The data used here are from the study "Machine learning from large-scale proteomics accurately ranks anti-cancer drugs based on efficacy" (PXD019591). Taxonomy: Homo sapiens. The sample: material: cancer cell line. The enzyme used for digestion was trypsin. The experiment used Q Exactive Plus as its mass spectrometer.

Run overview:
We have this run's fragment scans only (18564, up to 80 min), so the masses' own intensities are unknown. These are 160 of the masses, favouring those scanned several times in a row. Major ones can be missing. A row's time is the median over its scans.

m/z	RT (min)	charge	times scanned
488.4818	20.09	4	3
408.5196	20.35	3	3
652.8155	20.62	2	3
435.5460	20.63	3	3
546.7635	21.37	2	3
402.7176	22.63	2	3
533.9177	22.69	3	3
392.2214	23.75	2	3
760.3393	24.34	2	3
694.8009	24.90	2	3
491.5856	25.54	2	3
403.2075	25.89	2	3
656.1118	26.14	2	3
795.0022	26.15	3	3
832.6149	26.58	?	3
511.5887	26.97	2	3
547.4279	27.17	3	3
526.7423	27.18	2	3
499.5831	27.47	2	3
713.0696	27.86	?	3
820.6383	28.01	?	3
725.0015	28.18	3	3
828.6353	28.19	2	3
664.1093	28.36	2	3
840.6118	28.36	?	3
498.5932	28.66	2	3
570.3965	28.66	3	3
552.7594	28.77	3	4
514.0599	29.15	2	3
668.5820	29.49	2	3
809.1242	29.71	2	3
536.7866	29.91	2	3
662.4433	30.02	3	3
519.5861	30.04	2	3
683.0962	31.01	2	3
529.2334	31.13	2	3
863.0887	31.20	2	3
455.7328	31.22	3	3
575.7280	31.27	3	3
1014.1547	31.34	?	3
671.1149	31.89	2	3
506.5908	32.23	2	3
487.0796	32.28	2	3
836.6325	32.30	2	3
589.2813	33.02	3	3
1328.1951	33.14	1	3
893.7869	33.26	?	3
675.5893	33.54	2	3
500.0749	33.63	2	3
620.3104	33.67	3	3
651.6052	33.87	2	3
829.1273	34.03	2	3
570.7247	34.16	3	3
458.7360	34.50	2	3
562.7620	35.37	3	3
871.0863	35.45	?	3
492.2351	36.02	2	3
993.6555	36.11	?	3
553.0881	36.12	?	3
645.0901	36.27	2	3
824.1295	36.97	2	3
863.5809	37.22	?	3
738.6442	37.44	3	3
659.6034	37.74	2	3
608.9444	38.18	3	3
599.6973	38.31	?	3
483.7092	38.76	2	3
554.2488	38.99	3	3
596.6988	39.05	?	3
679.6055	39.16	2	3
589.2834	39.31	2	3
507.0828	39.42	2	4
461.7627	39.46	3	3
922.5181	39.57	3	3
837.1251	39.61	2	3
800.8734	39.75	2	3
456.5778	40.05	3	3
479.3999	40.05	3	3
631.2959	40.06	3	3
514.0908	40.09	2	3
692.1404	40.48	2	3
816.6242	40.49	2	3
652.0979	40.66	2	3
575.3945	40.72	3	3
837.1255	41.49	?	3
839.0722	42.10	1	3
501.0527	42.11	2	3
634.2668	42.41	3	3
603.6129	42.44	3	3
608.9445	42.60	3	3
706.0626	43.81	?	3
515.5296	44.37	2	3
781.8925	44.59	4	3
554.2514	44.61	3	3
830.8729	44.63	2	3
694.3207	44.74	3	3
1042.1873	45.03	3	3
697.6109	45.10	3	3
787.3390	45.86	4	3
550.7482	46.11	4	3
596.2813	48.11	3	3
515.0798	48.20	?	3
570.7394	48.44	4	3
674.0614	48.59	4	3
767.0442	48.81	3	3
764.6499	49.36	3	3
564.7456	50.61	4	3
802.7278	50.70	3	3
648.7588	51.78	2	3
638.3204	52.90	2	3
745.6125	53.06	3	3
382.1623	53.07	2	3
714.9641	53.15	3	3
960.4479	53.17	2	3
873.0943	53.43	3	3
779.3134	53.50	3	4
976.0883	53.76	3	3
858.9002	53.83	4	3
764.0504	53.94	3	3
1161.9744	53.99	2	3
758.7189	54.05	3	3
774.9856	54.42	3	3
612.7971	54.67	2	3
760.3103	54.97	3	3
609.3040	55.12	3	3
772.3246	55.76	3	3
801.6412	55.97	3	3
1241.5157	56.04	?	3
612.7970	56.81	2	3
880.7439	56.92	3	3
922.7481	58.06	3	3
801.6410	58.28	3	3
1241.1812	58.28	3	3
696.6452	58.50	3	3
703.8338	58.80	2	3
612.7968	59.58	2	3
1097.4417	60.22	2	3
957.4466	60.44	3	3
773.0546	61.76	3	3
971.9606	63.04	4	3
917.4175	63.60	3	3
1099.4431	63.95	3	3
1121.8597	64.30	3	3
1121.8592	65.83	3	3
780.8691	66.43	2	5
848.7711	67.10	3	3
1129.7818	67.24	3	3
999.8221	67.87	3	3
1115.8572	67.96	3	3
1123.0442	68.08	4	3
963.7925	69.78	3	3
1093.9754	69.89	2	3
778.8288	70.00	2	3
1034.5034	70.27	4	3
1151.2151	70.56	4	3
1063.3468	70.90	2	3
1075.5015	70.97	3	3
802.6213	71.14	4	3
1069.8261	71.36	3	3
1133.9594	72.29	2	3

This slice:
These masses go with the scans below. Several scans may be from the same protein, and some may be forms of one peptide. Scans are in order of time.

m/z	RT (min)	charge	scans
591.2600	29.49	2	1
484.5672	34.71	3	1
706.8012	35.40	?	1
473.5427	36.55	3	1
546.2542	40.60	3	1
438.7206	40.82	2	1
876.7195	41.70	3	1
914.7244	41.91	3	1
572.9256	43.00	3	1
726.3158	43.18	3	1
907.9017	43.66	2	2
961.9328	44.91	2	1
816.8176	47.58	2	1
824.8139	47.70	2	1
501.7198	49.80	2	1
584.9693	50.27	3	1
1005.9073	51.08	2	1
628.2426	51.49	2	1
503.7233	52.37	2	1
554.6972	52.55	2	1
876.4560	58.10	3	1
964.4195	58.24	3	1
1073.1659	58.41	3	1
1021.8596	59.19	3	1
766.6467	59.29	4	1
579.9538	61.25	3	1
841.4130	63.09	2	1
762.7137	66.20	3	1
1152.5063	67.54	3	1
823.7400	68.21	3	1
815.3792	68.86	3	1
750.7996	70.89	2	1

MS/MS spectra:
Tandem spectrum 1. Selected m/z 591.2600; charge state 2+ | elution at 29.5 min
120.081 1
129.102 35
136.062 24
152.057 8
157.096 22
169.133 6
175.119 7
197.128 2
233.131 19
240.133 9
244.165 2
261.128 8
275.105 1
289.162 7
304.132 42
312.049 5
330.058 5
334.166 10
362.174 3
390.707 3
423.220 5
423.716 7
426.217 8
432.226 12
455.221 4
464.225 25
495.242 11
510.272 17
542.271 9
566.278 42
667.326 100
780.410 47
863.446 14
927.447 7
Proposed sequence: GVM(+15.99)ITAS(+79.97)HNR
Match confidence: firm, 98%
Not ruled out: n/a
Interpreted peaks: y6-H3PO4 667.33, y7-H3PO4 780.41, y5-H3PO4 566.28, b3 304.13, a2 129.10, y8-H3PO4++ 464.23, b2 157.10, int(M(+15.99)I-CO) 233.13, y4-H3PO4 495.24, y6-H3PO4++ 334.17, prec-H3PO4++ 542.27, b3-CH4SO 240.13, int(M(+15.99)I) 261.13, y3 426.22, y8-H3PO4 927.45, y1 175.12, y2 289.16, b9-H3PO4++ 455.22, int(M(+15.99)IT) 362.17, y7-H3PO4++ 390.71

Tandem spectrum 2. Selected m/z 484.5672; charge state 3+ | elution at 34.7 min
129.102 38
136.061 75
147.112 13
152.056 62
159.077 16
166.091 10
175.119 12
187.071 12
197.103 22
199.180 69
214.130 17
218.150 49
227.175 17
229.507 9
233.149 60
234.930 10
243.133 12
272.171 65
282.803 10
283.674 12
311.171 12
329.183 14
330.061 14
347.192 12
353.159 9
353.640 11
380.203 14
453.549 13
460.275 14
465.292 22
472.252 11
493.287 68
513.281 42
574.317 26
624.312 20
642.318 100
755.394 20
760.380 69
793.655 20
Proposed sequence: GRPS(+79.97)LTGENLEAK
Match confidence: firm, 98%
Not ruled out: n/a
Interpreted peaks: y7 760.38, b5-H3PO4 493.29, y2 218.15, y1-H2O 129.10, y5 574.32, b2-NH3 197.10, b2 214.13, b4-H3PO4 380.20, y3-H2O 329.18, y4 460.28, y1 147.11, y3 347.19

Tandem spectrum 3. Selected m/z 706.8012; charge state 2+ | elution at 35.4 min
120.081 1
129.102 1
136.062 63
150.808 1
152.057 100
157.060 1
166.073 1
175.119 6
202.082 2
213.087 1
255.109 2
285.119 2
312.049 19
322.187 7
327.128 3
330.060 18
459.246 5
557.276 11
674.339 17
Proposed sequence: SNT(+79.97)ENLSQHFR
Match confidence: good, 95%
Not ruled out: n/a
Interpreted peaks: y5 674.34, y9-H3PO4++ 557.28, y2 322.19, y1 175.12, y3 459.25, b3-H3PO4 285.12, b2 202.08, imm F 120.08

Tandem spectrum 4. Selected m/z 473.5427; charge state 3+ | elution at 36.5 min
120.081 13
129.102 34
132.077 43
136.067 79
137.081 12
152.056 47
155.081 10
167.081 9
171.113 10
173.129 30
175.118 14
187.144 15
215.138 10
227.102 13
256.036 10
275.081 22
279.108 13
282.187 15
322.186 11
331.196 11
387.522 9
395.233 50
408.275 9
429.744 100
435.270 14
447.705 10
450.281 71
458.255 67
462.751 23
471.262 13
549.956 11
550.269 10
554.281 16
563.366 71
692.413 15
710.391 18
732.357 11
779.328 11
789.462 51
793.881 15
Proposed sequence: NC(+57.02)STS(+79.97)PEIFRK
Match confidence: good, 95%
Not ruled out: n/a
Interpreted peaks: y7-H3PO4++ 429.74, y4 563.37, y3 450.28, y6 789.46, y6++ 395.23, y1-H2O 129.10, b2 275.08, y4++ 282.19, y5 692.41, imm F 120.08, int(PE) 227.10

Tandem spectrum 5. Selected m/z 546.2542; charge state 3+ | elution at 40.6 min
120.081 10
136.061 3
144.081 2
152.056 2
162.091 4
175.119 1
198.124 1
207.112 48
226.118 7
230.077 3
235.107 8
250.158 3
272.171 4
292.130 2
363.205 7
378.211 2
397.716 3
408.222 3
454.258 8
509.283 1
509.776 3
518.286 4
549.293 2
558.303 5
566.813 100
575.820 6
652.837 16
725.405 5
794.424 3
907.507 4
Proposed sequence: SFGDPQLS(+79.97)PEARPR
Match confidence: firm, 99%
Not ruled out: n/a
Interpreted peaks: y10-H3PO4++ 566.81, a2 207.11, y12-H3PO4++ 652.84, imm F 120.08, b2 235.11, y8-H3PO4++ 454.26, int(PQ) 226.12, y6++ 363.21, y6 725.41, y9-H3PO4++ 518.29, y8-H3PO4 907.51, y2 272.17, y7-H3PO4++ 397.72, y7-H3PO4 794.42, y4++ 250.16, b3 292.13, y1 175.12, int(PQ-CO) 198.12

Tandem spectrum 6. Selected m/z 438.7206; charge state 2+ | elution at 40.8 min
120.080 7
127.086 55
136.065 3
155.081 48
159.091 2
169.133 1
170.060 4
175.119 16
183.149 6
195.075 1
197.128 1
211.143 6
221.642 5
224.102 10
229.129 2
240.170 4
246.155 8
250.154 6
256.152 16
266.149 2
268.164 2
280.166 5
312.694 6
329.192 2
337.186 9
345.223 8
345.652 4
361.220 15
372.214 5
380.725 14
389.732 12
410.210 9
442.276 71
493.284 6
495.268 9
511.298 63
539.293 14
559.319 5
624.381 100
Proposed sequence: not identified

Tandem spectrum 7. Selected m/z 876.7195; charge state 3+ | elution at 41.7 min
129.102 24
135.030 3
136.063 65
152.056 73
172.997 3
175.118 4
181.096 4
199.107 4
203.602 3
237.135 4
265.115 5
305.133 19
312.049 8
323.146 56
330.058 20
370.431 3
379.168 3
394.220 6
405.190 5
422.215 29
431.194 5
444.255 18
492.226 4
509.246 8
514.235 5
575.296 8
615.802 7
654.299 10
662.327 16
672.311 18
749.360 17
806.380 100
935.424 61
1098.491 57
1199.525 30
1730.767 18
Proposed sequence: ANHVSYKPTMTTTYEGSSMS(+79.97)LSR
Match confidence: tentative, 50%
Not ruled out: ANHVSYKPTMTTTYEGSSMSLS(+79.97)R [tentative, 50%]
Interpreted peaks for the leading candidate: y8-H3PO4 806.38, y9-H3PO4 935.42, y10-H3PO4 1098.49, b3 323.15, y11-H3PO4 1199.53, b4 422.22, b3-H2O 305.13, y4-H3PO4 444.26, b6 672.31, y16-H3PO4 1730.77, y7-H3PO4 749.36, y6-H3PO4 662.33, b6-H2O 654.30, y5-H3PO4 575.30, b5 509.25, b11++ 615.80, a4 394.22, int(PTMT) 431.19, b4-NH3 405.19, y1 175.12, int(PT-H2O) 181.10, int(HV) 237.14, int(PT) 199.11, b5-NH3 492.23

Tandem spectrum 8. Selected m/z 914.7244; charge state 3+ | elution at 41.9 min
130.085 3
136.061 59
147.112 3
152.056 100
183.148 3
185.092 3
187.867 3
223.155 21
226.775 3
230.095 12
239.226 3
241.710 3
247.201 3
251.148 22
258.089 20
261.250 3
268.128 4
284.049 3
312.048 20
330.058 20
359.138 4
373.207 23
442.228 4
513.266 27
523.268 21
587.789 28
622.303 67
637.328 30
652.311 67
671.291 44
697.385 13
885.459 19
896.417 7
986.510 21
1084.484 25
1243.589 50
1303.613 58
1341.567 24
Proposed sequence: HIKEEPLS(+79.97)EEEPC(+57.02)TSTAIAS(+79.97)PEK
Match confidence: firm, 99%
Not ruled out: n/a
Interpreted peaks: b11-H3PO4++ 652.31, y12-H3PO4++ 622.30, b11-H3PO4 1303.61, y12-H3PO4 1243.59, y12++ 671.29, b5 637.33, b10-H3PO4++ 587.79, y5-H3PO4 513.27, y10 1084.48, y12 1341.57, y3 373.21, b2 251.15, a2 223.16, y10-H3PO4 986.51, b9-H3PO4++ 523.27, int(PC(+57.02)) 258.09, y9-H3PO4 885.46, y7-H3PO4 697.39, int(PC(+57.02)-CO) 230.10, y8 896.42, y4-H3PO4 442.23, int(PC(+57.02)T) 359.14, y1 147.11, y1-NH3 130.09

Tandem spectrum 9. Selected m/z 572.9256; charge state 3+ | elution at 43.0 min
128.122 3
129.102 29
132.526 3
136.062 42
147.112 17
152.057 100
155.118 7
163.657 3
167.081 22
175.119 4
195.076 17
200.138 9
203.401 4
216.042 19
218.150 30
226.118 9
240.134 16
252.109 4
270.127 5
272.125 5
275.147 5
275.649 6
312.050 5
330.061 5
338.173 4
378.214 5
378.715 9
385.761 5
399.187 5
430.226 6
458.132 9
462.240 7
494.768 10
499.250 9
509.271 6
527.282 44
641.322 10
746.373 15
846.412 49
Proposed sequence: DGVY(+79.97)DVPLHNPPDAK
Match confidence: firm, 99%
Not ruled out: n/a
Interpreted peaks: y5 527.28, y2 218.15, y1-H2O 129.10, imm Y(ph) 216.04, y1 147.11, y6 641.32, y9++ 494.77, int(VY(+79.97)D) 458.13, y2-H2O 200.14, y4 430.23, y5-H2O 509.27, b3 272.13

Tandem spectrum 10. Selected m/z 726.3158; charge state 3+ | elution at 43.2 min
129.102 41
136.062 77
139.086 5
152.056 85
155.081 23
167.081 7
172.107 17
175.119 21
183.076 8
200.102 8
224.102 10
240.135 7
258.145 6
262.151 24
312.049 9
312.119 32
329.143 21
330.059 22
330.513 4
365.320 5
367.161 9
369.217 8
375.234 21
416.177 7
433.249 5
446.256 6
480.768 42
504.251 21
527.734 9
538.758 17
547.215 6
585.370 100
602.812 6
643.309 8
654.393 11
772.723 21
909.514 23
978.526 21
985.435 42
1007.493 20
Proposed sequence: QAEMGTQEKS(+79.97)PGTS(+79.97)PLLSR
Match confidence: good, 95%
Not ruled out: n/a
Interpreted peaks: y5 585.37, b9-H2O 985.44, b3-NH3 312.12, y2 262.15, y9-H3PO4 909.51, int(PG) 155.08, y3 375.23, b3 329.14, y9++ 504.25, y1 175.12, y9 1007.49, y10-H3PO4++ 538.76, a2 172.11, y6-H3PO4 654.39, b2-NH3 183.08, b2 200.10, int(EK-H2O) 240.14, int(GTQE) 416.18, int(EK) 258.15, y11-H3PO4++ 602.81

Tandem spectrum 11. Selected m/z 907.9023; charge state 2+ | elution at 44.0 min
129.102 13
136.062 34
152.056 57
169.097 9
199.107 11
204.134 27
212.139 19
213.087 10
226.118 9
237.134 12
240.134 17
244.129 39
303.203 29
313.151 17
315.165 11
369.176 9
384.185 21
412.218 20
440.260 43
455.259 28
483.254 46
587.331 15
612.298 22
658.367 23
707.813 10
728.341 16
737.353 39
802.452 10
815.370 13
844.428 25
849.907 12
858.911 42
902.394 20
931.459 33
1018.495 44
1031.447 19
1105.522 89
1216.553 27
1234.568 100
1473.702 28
Proposed sequence: SGVAS(+79.97)VESSSGEAFHVGK
Match confidence: firm, 99%
Not ruled out: n/a
Interpreted peaks: y12 1234.57, y11 1105.52, b6-H3PO4 483.25, y10 1018.50, y4 440.26, prec-H3PO4++ 858.91, y15-H3PO4++ 737.35, b3 244.13, y9 931.46, y3 303.20, y15-H3PO4 1473.70, y2 204.13, y12-H2O 1216.55, y8 844.43, y6 658.37, b7-H3PO4 612.30, b5-H3PO4 384.19, y5 587.33, y1-H2O 129.10, int(HV) 237.13, b4 315.17, b15-H3PO4++ 707.81, b3-H2O 226.12

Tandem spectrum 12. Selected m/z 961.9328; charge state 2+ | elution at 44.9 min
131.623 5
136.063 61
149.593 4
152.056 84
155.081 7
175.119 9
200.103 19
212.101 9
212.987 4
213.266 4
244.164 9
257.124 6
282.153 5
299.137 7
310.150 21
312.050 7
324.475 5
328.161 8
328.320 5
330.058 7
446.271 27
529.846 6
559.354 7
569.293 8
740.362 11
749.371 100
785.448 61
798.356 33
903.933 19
Proposed sequence: QAGAPGGSSGSGGS(+79.97)PELSALR
Match confidence: fair, 65%
Not ruled out: QAGAPGGSSGS(+79.97)GGSPELSALR [speculative, 10%]; QAGAPGGSS(+79.97)GSGGSPELSALR [speculative, 5%]; another sequence or form [speculative, 20%]
Interpreted peaks for the leading candidate: y17-H3PO4++ 749.37, y7 785.45, y17++ 798.36, y4 446.27, b4-H2O 310.15, b2 200.10, int(PGG) 212.10, y1 175.12, b4 328.16, y5 559.35, int(PG) 155.08, int(PGGS) 299.14, b3 257.12

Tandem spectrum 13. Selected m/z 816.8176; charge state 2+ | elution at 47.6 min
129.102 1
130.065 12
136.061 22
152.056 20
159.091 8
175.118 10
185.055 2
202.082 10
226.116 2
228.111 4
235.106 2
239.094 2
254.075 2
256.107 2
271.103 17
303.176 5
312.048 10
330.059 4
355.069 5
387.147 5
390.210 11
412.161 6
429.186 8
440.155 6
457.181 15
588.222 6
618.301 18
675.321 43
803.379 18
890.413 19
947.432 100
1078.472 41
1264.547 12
Proposed sequence: SNS(+79.97)WMGSQGPMSQR
Match confidence: firm, 98%
Not ruled out: n/a
Interpreted peaks: y9 947.43, y6 675.32, y10 1078.47, y8 890.41, y7 803.38, y5 618.30, b3-H3PO4 271.10, b4-H3PO4 457.18, y11 1264.55, y3 390.21, y1 175.12, b2 202.08, imm W 159.09, b5-H3PO4 588.22, y2 303.18, b2-NH3 185.06

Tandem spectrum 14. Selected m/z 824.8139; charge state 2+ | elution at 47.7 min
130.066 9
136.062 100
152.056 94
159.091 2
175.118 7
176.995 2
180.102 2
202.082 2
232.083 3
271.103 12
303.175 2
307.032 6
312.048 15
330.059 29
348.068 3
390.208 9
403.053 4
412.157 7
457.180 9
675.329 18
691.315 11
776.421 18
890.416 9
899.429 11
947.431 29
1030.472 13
Compared with scan 13, this peptide measures about 15.99 Da heavier. Shared peaks include that scan's b2, y1, y2, y3, y6, y8 and y9.
Proposed sequence: SNS(+79.97)WM(+15.99)GSQGPMSQR
Match confidence: good, 95%
Not ruled out: n/a
Interpreted peaks: y9 947.43, y6 675.33, y10-CH4SO 1030.47, b3-H3PO4 271.10, y8 890.42, y3 390.21, b4-H3PO4 457.18, y1 175.12, imm W 159.09, b2 202.08, y2 303.18

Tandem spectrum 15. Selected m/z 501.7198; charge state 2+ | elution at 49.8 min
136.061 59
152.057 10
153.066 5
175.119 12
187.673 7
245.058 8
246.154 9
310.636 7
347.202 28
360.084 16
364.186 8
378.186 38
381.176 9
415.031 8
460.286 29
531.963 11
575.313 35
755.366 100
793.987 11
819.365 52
Proposed sequence: LS(+79.97)M(+15.99)DLTAR
Match confidence: firm, 99%
Not ruled out: n/a
Interpreted peaks: y5 575.31, y4 460.29, y3 347.20, y1 175.12, y2 246.15

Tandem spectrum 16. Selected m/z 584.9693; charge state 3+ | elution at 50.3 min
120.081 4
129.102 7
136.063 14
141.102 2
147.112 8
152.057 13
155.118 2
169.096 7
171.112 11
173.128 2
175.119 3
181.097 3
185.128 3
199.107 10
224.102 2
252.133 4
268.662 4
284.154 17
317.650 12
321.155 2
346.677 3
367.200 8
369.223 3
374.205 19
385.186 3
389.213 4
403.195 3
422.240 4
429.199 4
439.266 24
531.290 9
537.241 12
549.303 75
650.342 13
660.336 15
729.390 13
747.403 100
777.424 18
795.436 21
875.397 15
Proposed sequence: KQS(+79.97)LPATSIPTPASFK
Match confidence: good, 90%
Not ruled out: n/a
Interpreted peaks: y7 747.40, y5 549.30, b4-H3PO4 439.27, b8-H3PO4 795.44, y7++ 374.21, b8-H2O 875.40, y7-H2O 729.39, y6 650.34, b4 537.24, b5++ 317.65, int(PT-CO) 171.11, int(PT) 199.11, y5-H2O 531.29, y1 147.11, int(PA) 169.10, y1-H2O 129.10, b2-H2O++ 120.08, b5-H3PO4++ 268.66, int(PT-H2O) 181.10, int(PASF) 403.20, int(PA-CO) 141.10

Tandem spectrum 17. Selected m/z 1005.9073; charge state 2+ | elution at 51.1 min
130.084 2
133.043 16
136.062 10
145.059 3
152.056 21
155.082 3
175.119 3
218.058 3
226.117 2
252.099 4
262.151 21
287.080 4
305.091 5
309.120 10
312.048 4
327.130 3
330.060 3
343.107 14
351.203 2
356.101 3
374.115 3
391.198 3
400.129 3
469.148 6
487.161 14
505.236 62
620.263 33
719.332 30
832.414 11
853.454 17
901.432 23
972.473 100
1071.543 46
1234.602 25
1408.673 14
Proposed sequence: EAC(+57.02)GSSSYVAS(+79.97)IVDGGESR
Match confidence: firm, 99%
Not ruled out: n/a
Interpreted peaks: y10-H3PO4 972.47, y5 505.24, y11-H3PO4 1071.54, y6 620.26, y7 719.33, y12-H3PO4 1234.60, y9-H3PO4 901.43, y2 262.15, imm C(cam) 133.04, b5-H2O 487.16, b3-H2O 343.11, y14-H3PO4 1408.67, y8 832.41, int(C(+57.02)GS) 305.09, int(C(+57.02)GS-H2O) 287.08, y1 175.12, b4-H2O 400.13, int(C(+57.02)G) 218.06, int(GS) 145.06, y3 391.20

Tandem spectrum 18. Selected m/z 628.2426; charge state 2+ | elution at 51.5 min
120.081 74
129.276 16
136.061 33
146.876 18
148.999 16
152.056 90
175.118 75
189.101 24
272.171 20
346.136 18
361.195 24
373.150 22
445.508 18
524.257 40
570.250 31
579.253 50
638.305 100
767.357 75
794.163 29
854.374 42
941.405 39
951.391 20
Proposed sequence: S(+79.97)FSSENYWR
Match confidence: firm, 99%
Not ruled out: n/a
Interpreted peaks: y4 638.31, y1 175.12, imm F 120.08, prec-H3PO4++ 579.25, y6 854.37, y3 524.26, y7 941.41, y2 361.20

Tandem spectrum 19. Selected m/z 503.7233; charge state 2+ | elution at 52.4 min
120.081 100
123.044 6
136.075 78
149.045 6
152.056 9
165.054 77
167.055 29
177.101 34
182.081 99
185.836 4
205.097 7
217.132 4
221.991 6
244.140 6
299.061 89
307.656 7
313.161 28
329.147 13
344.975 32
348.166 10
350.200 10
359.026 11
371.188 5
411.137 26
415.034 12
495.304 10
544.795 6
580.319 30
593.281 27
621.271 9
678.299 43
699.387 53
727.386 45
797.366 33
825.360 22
Proposed sequence: SRS(+79.97)PLGFY
Match confidence: firm, 98%
Not ruled out: n/a
Interpreted peaks: imm F 120.08, y1 182.08, imm Y 136.08, b7-H3PO4 727.39, b6 678.30, int(GF-CO) 177.10, a7 797.37, b6-H3PO4 580.32, b3-H3PO4 313.16, a5 593.28, b3 411.14, b7 825.36, y2 329.15, b5 621.27, int(GF) 205.10, b2 244.14

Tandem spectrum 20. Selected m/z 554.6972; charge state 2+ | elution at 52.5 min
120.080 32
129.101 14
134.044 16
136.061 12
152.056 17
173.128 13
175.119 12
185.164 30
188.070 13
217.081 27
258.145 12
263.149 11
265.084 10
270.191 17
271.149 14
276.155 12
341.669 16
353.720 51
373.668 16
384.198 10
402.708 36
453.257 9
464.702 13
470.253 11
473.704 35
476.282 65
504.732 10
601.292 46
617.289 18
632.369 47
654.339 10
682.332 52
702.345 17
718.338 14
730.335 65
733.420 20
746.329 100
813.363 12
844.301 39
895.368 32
Proposed sequence: RLMS(+79.97)M(+15.99)EMD
Match confidence: good, 90%
Not ruled out: RLM(+15.99)S(+79.97)MEMD [speculative, 5%]
Interpreted peaks for the leading candidate: b6-H3PO4 746.33, b6 844.30, b5-H3PO4 617.29, b2 270.19, b6-H3PO4++ 373.67, y1 134.04, b4-H3PO4 470.25, y2 265.08

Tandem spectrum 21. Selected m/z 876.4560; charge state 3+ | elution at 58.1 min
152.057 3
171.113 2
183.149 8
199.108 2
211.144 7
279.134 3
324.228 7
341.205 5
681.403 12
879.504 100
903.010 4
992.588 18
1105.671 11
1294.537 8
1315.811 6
Proposed sequence: VRASLDSAGGSGSS(+79.97)PILLPTPVVGGPR
Match confidence: speculative, 25%
Not ruled out: VRAS(+79.97)LDSAGGSGSSPILLPTPVVGGPR [speculative, 10%]; VRASLDS(+79.97)AGGSGSSPILLPTPVVGGPR [speculative, 10%]; VRASLDSAGGS(+79.97)GSSPILLPTPVVGGPR [speculative, 10%]; another sequence or form [tentative, 45%]
Interpreted peaks for the leading candidate: y9 879.50, y10 992.59, y7 681.40, y11 1105.67, int(PI-CO) 183.15, b14-H2O 1294.54, int(PIL) 324.23, int(PI) 211.14, y13 1315.81, y7++ 341.21, int(PT) 199.11, int(PT-CO) 171.11

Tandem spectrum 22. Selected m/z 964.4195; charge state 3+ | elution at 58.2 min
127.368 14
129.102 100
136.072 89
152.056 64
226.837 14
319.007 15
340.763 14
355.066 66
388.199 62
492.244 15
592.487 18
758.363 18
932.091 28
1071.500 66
Proposed sequence: KMGAPESGLAEYLFDKHTLGDS(+79.97)DNES
Match confidence: speculative, 20%
Not ruled out: KMGAPESGLAEYLFDKHTLGDSDNES(+79.97) [speculative, 15%]; KMGAPESGLAEYLFDKHT(+79.97)LGDSDNES [speculative, 15%]; another sequence or form [tentative, 50%]
Interpreted peaks for the leading candidate: b11 1071.50, b4 388.20, b8 758.36

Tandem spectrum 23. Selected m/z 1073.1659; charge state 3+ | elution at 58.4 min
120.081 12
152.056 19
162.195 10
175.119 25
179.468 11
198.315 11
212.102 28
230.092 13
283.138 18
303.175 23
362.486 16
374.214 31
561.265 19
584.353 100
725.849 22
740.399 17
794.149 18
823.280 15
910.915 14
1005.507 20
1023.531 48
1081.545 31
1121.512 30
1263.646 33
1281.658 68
Proposed sequence: LSPSGHQNLFLSPNASPC(+57.02)TSPWSS(+79.97)PLAQR isolated at M+1
Match confidence: fair, 65%
Not ruled out: LSPSGHQNLFLSPNASPC(+57.02)TSPWS(+79.97)SPLAQR isolated at M+1 [speculative, 10%]; LSPSGHQNLFLSPN(+0.98)ASPC(+57.02)TSPWS(+79.97)SPLAQR [speculative, 10%]
Interpreted peaks for the leading candidate: y5 584.35, b12 1281.66, y9-H3PO4 1023.53, b12-H2O 1263.65, y3 374.21, b10 1081.55, y9 1121.51, int(PN) 212.10, y1 175.12, y2 303.18, y9++ 561.27, int(PNA) 283.14, y7-H3PO4 740.40, imm F 120.08

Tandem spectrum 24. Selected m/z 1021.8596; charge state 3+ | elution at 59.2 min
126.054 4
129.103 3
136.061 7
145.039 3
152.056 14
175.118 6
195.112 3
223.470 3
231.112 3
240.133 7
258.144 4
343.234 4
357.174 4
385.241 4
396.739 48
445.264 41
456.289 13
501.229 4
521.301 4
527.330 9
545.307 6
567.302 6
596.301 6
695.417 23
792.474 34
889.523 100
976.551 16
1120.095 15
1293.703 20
Proposed sequence: LSGINEIPRPFS(+79.97)PPVTSNTSPPPAAPLAR
Match confidence: fair, 75%
Not ruled out: LSGINEIPRPFSPPVTS(+79.97)NTSPPPAAPLAR [speculative, 5%]; another sequence or form [speculative, 20%]
Interpreted peaks for the leading candidate: y9 889.52, y8++ 396.74, y9++ 445.26, y8 792.47, y7 695.42, b12-H3PO4 1293.70, y10 976.55, y22-H3PO4++ 1120.10, y4 456.29, y5 527.33, b3-H2O 240.13, y1 175.12, b6-H2O 596.30, b3 258.14, int(INE) 357.17, int(PP) 195.11

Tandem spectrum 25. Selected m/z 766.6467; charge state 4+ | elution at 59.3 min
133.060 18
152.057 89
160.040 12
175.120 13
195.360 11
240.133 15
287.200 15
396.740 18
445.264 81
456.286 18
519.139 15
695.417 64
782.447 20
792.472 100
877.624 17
Proposed sequence: LSGINEIPRPFS(+79.97)PPVTSNTSPPPAAPLAR
Match confidence: speculative, 25%
Not ruled out: LS(+79.97)GINEIPRPFSPPVTSNTSPPPAAPLAR [speculative, 20%]; LSGINEIPRPFSPPVTSNTS(+79.97)PPPAAPLAR [speculative, 5%]; another sequence or form [tentative, 50%]
Interpreted peaks for the leading candidate: y8 792.47, y9++ 445.26, y7 695.42, y4 456.29, y8++ 396.74, b3-H2O 240.13, y1 175.12

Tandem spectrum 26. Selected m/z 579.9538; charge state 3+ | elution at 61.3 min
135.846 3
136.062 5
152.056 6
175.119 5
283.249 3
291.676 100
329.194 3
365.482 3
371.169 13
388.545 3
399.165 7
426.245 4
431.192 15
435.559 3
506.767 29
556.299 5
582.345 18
Proposed sequence: QFS(+79.97)ALVPAFDPRPGR
Match confidence: good, 90%
Not ruled out: n/a
Interpreted peaks: y5++ 291.68, y9++ 506.77, y5 582.35, int(PAFD) 431.19, y10++ 556.30, y1 175.12, y3 329.19

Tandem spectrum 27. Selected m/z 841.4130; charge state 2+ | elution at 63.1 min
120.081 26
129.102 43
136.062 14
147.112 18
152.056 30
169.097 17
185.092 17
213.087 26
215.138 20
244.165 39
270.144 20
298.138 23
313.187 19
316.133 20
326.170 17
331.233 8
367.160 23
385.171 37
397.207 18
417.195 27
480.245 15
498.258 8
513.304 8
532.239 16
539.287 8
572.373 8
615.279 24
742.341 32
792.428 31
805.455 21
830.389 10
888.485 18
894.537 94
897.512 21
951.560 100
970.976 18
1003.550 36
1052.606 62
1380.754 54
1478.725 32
Proposed sequence: S(+79.97)LSDFTGPPQLQALK
Match confidence: fair, 75%
Not ruled out: SLS(+79.97)DFTGPPQLQALK [speculative, 25%]
Interpreted peaks for the leading candidate: y9 951.56, y8 894.54, y10 1052.61, y1-H2O 129.10, b4-H3PO4 385.17, prec-H3PO4++ 792.43, imm F 120.08, b3-H3PO4 270.14, int(LQA) 313.19, y1 147.11, b5-H3PO4 532.24, y5 572.37, y3 331.23

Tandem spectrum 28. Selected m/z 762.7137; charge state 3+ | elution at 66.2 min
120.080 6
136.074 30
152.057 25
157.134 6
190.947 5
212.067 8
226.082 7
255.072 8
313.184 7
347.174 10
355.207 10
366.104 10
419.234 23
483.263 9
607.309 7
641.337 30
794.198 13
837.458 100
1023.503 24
Proposed sequence: unknown

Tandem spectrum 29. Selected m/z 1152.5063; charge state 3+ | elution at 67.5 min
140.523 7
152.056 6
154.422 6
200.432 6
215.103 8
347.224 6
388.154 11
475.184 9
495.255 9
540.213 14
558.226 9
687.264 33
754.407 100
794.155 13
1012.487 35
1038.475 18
Proposed sequence: (+42.01)-MVDSTEYEVASQPEVETSPLGDGAS(+79.97)PGPEQVK
Match confidence: speculative, 30%
Not ruled out: (+42.01)-MVDSTEYEVASQPEVETS(+79.97)PLGDGASPGPEQVK [speculative, 15%]; another sequence or form [tentative, 55%]
Interpreted peaks for the leading candidate: y7 754.41, b6-H2O 687.26, b3 388.15, b4 475.18, b5-H2O 558.23, int(VD) 215.10

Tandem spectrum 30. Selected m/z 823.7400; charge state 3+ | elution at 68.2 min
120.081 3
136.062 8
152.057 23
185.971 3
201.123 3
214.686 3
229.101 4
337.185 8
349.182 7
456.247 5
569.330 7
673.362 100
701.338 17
Proposed sequence: LSVSSLLAAGAPMSSSAS(+79.97)VPNLSSR
Match confidence: speculative, 15%
Not ruled out: LSVSSLLAAGAPMSSS(+79.97)ASVPNLSSR [speculative, 15%]; LSVSSLLAAGAPMSS(+79.97)SASVPNLSSR [speculative, 10%]; LSVSSLLAAGAPMS(+79.97)SSASVPNLSSR [speculative, 10%]; another sequence or form [tentative, 50%]
Interpreted peaks for the leading candidate: y6 673.36, y14-H3PO4++ 701.34, y6++ 337.19, y3 349.18, b6-H2O 569.33, b5-H2O 456.25, int(PM) 229.10, b2 201.12

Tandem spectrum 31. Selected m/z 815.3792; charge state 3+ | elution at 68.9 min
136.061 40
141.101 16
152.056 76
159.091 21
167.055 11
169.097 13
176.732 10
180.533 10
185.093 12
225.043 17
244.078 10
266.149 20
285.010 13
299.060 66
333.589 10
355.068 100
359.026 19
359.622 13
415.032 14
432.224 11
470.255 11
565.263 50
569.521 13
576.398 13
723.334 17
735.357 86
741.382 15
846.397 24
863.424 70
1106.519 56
Proposed sequence: S(+79.97)VPSVFAAAAAGTQGWQGLSSSER
Match confidence: fair, 70%
Not ruled out: SVPS(+79.97)VFAAAAAGTQGWQGLSSSER [speculative, 10%]; SVPSVFAAAAAGT(+79.97)QGWQGLSSSER [speculative, 10%]
Interpreted peaks for the leading candidate: y7 735.36, y8 863.42, y10 1106.52, y5 565.26, y8-NH3 846.40, imm W 159.09, b3-H3PO4 266.15, y14-H2O++ 723.33, b8-H3PO4 741.38, b2-H3PO4 169.10, int(PS) 185.09

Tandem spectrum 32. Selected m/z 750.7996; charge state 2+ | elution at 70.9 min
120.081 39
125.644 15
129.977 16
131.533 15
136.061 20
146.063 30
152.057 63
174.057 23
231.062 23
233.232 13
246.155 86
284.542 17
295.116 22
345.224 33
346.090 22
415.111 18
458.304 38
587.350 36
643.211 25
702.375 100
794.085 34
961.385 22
Proposed sequence: (+42.01)-MDDDS(+79.97)LDELVAR
Match confidence: firm, 99%
Not ruled out: n/a
Interpreted peaks: y6 702.38, y2 246.16, y4 458.30, y5 587.35, y3 345.22, a1 146.06, int(DD) 231.06, b1 174.06, int(DDD) 346.09

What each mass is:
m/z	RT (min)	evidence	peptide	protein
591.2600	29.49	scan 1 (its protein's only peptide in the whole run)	GVM(+15.99)ITAS(+79.97)HNR	PGM2L1 (rests on one peptide)
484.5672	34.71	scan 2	GRPS(+79.97)LTGENLEAK	KIAA1671
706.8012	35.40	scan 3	SNT(+79.97)ENLSQHFR	LIMA1
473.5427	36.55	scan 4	NC(+57.02)STS(+79.97)PEIFRK	LARP6
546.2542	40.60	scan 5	SFGDPQLS(+79.97)PEARPR	a variant or close relative of SVIL
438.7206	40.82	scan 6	no label	-
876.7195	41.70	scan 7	ANHVSYKPTMTTTYEGSSMS(+79.97)LSR (site uncertain)	BICC1
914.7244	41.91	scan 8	HIKEEPLS(+79.97)EEEPC(+57.02)TSTAIAS(+79.97)PEK	NOP58
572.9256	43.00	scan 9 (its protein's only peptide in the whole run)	DGVY(+79.97)DVPLHNPPDAK	NEDD9 (rests on one peptide)
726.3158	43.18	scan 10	QAEMGTQEKS(+79.97)PGTS(+79.97)PLLSR	LARP6
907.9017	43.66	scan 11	SGVAS(+79.97)VESSSGEAFHVGK	AHSG of Bos taurus, a contaminant
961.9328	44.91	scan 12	QAGAPGGSSGSGGS(+79.97)PELSALR (site uncertain)	AMOTL2
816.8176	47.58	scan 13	SNS(+79.97)WMGSQGPMSQR	RBMY1C (or a close relative)
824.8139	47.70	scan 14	SNS(+79.97)WM(+15.99)GSQGPMSQR	RBMY1C (or a close relative)
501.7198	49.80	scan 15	LS(+79.97)M(+15.99)DLTAR	KIAA1671
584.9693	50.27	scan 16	KQS(+79.97)LPATSIPTPASFK	RANBP2
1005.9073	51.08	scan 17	EAC(+57.02)GSSSYVAS(+79.97)IVDGGESR	RBMY1C (or a close relative)
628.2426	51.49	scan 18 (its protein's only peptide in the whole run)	S(+79.97)FSSENYWR	ALKBH5 (rests on one peptide)
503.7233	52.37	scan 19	SRS(+79.97)PLGFY	RBM12B
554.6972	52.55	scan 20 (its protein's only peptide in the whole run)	RLMS(+79.97)M(+15.99)EMD (site uncertain)	PTGFRN (rests on one peptide)
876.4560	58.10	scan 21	VRASLDSAGGSGSS(+79.97)PILLPTPVVGGPR (only a guess)	RTKN, if the peptide is right
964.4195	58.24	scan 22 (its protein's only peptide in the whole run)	KMGAPESGLAEYLFDKHTLGDS(+79.97)DNES (only a guess)	FTH1, if the peptide is right (rests on one peptide)
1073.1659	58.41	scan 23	LSPSGHQNLFLSPNASPC(+57.02)TSPWSS(+79.97)PLAQR isolated at M+1 (modification uncertain)	LARP6
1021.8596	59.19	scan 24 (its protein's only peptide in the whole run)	LSGINEIPRPFS(+79.97)PPVTSNTSPPPAAPLAR (uncertain)	FCHO2, if the peptide is right (rests on one peptide)
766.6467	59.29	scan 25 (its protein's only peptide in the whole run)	LSGINEIPRPFS(+79.97)PPVTSNTSPPPAAPLAR (only a guess)	FCHO2, if the peptide is right (rests on one peptide)
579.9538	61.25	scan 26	QFS(+79.97)ALVPAFDPRPGR	HECTD1
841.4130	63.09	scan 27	S(+79.97)LSDFTGPPQLQALK (site uncertain)	SVIL
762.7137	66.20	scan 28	no label	-
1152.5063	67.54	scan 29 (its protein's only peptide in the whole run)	(+42.01)-MVDSTEYEVASQPEVETSPLGDGAS(+79.97)PGPEQVK (only a guess)	SLC7A7, if the peptide is right (rests on one peptide)
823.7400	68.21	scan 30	LSVSSLLAAGAPMSSSAS(+79.97)VPNLSSR (only a guess)	HECTD1, if the peptide is right
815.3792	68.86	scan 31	S(+79.97)VPSVFAAAAAGTQGWQGLSSSER (site uncertain)	AMOTL2
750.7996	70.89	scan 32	(+42.01)-MDDDS(+79.97)LDELVAR	PHRF1

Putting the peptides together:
- Scans 2 and 15: 2 peptides of Uncharacterized protein KIAA1671 (KIAA1671, Q9BY89). These scans cover residues 283-290 and 1438-1450 of its 1806 residues.
- Scans 4, 10 and 23: 3 peptides of La-related protein 6 (LARP6, Q9BRS8). These scans cover residues 361-389, 405-415 and 438-456 of its 491 residues.
- Scans 5 and 27: 2 peptides of Supervillin (SVIL, O95425) or of its close relatives.
- Scans 12 and 31: 2 peptides of Angiomotin-like protein 2 (AMOTL2, Q9Y2J4). These scans cover residues 527-547 and 667-690 of its 779 residues.
- Scans 13, 14 and 17: 2 peptides of RNA-binding motif protein, Y chromosome, family 1 member C (RBMY1C, P0DJD4). These scans cover residues 174-187 and 469-487 of its 496 residues. Each could also come from a close relative.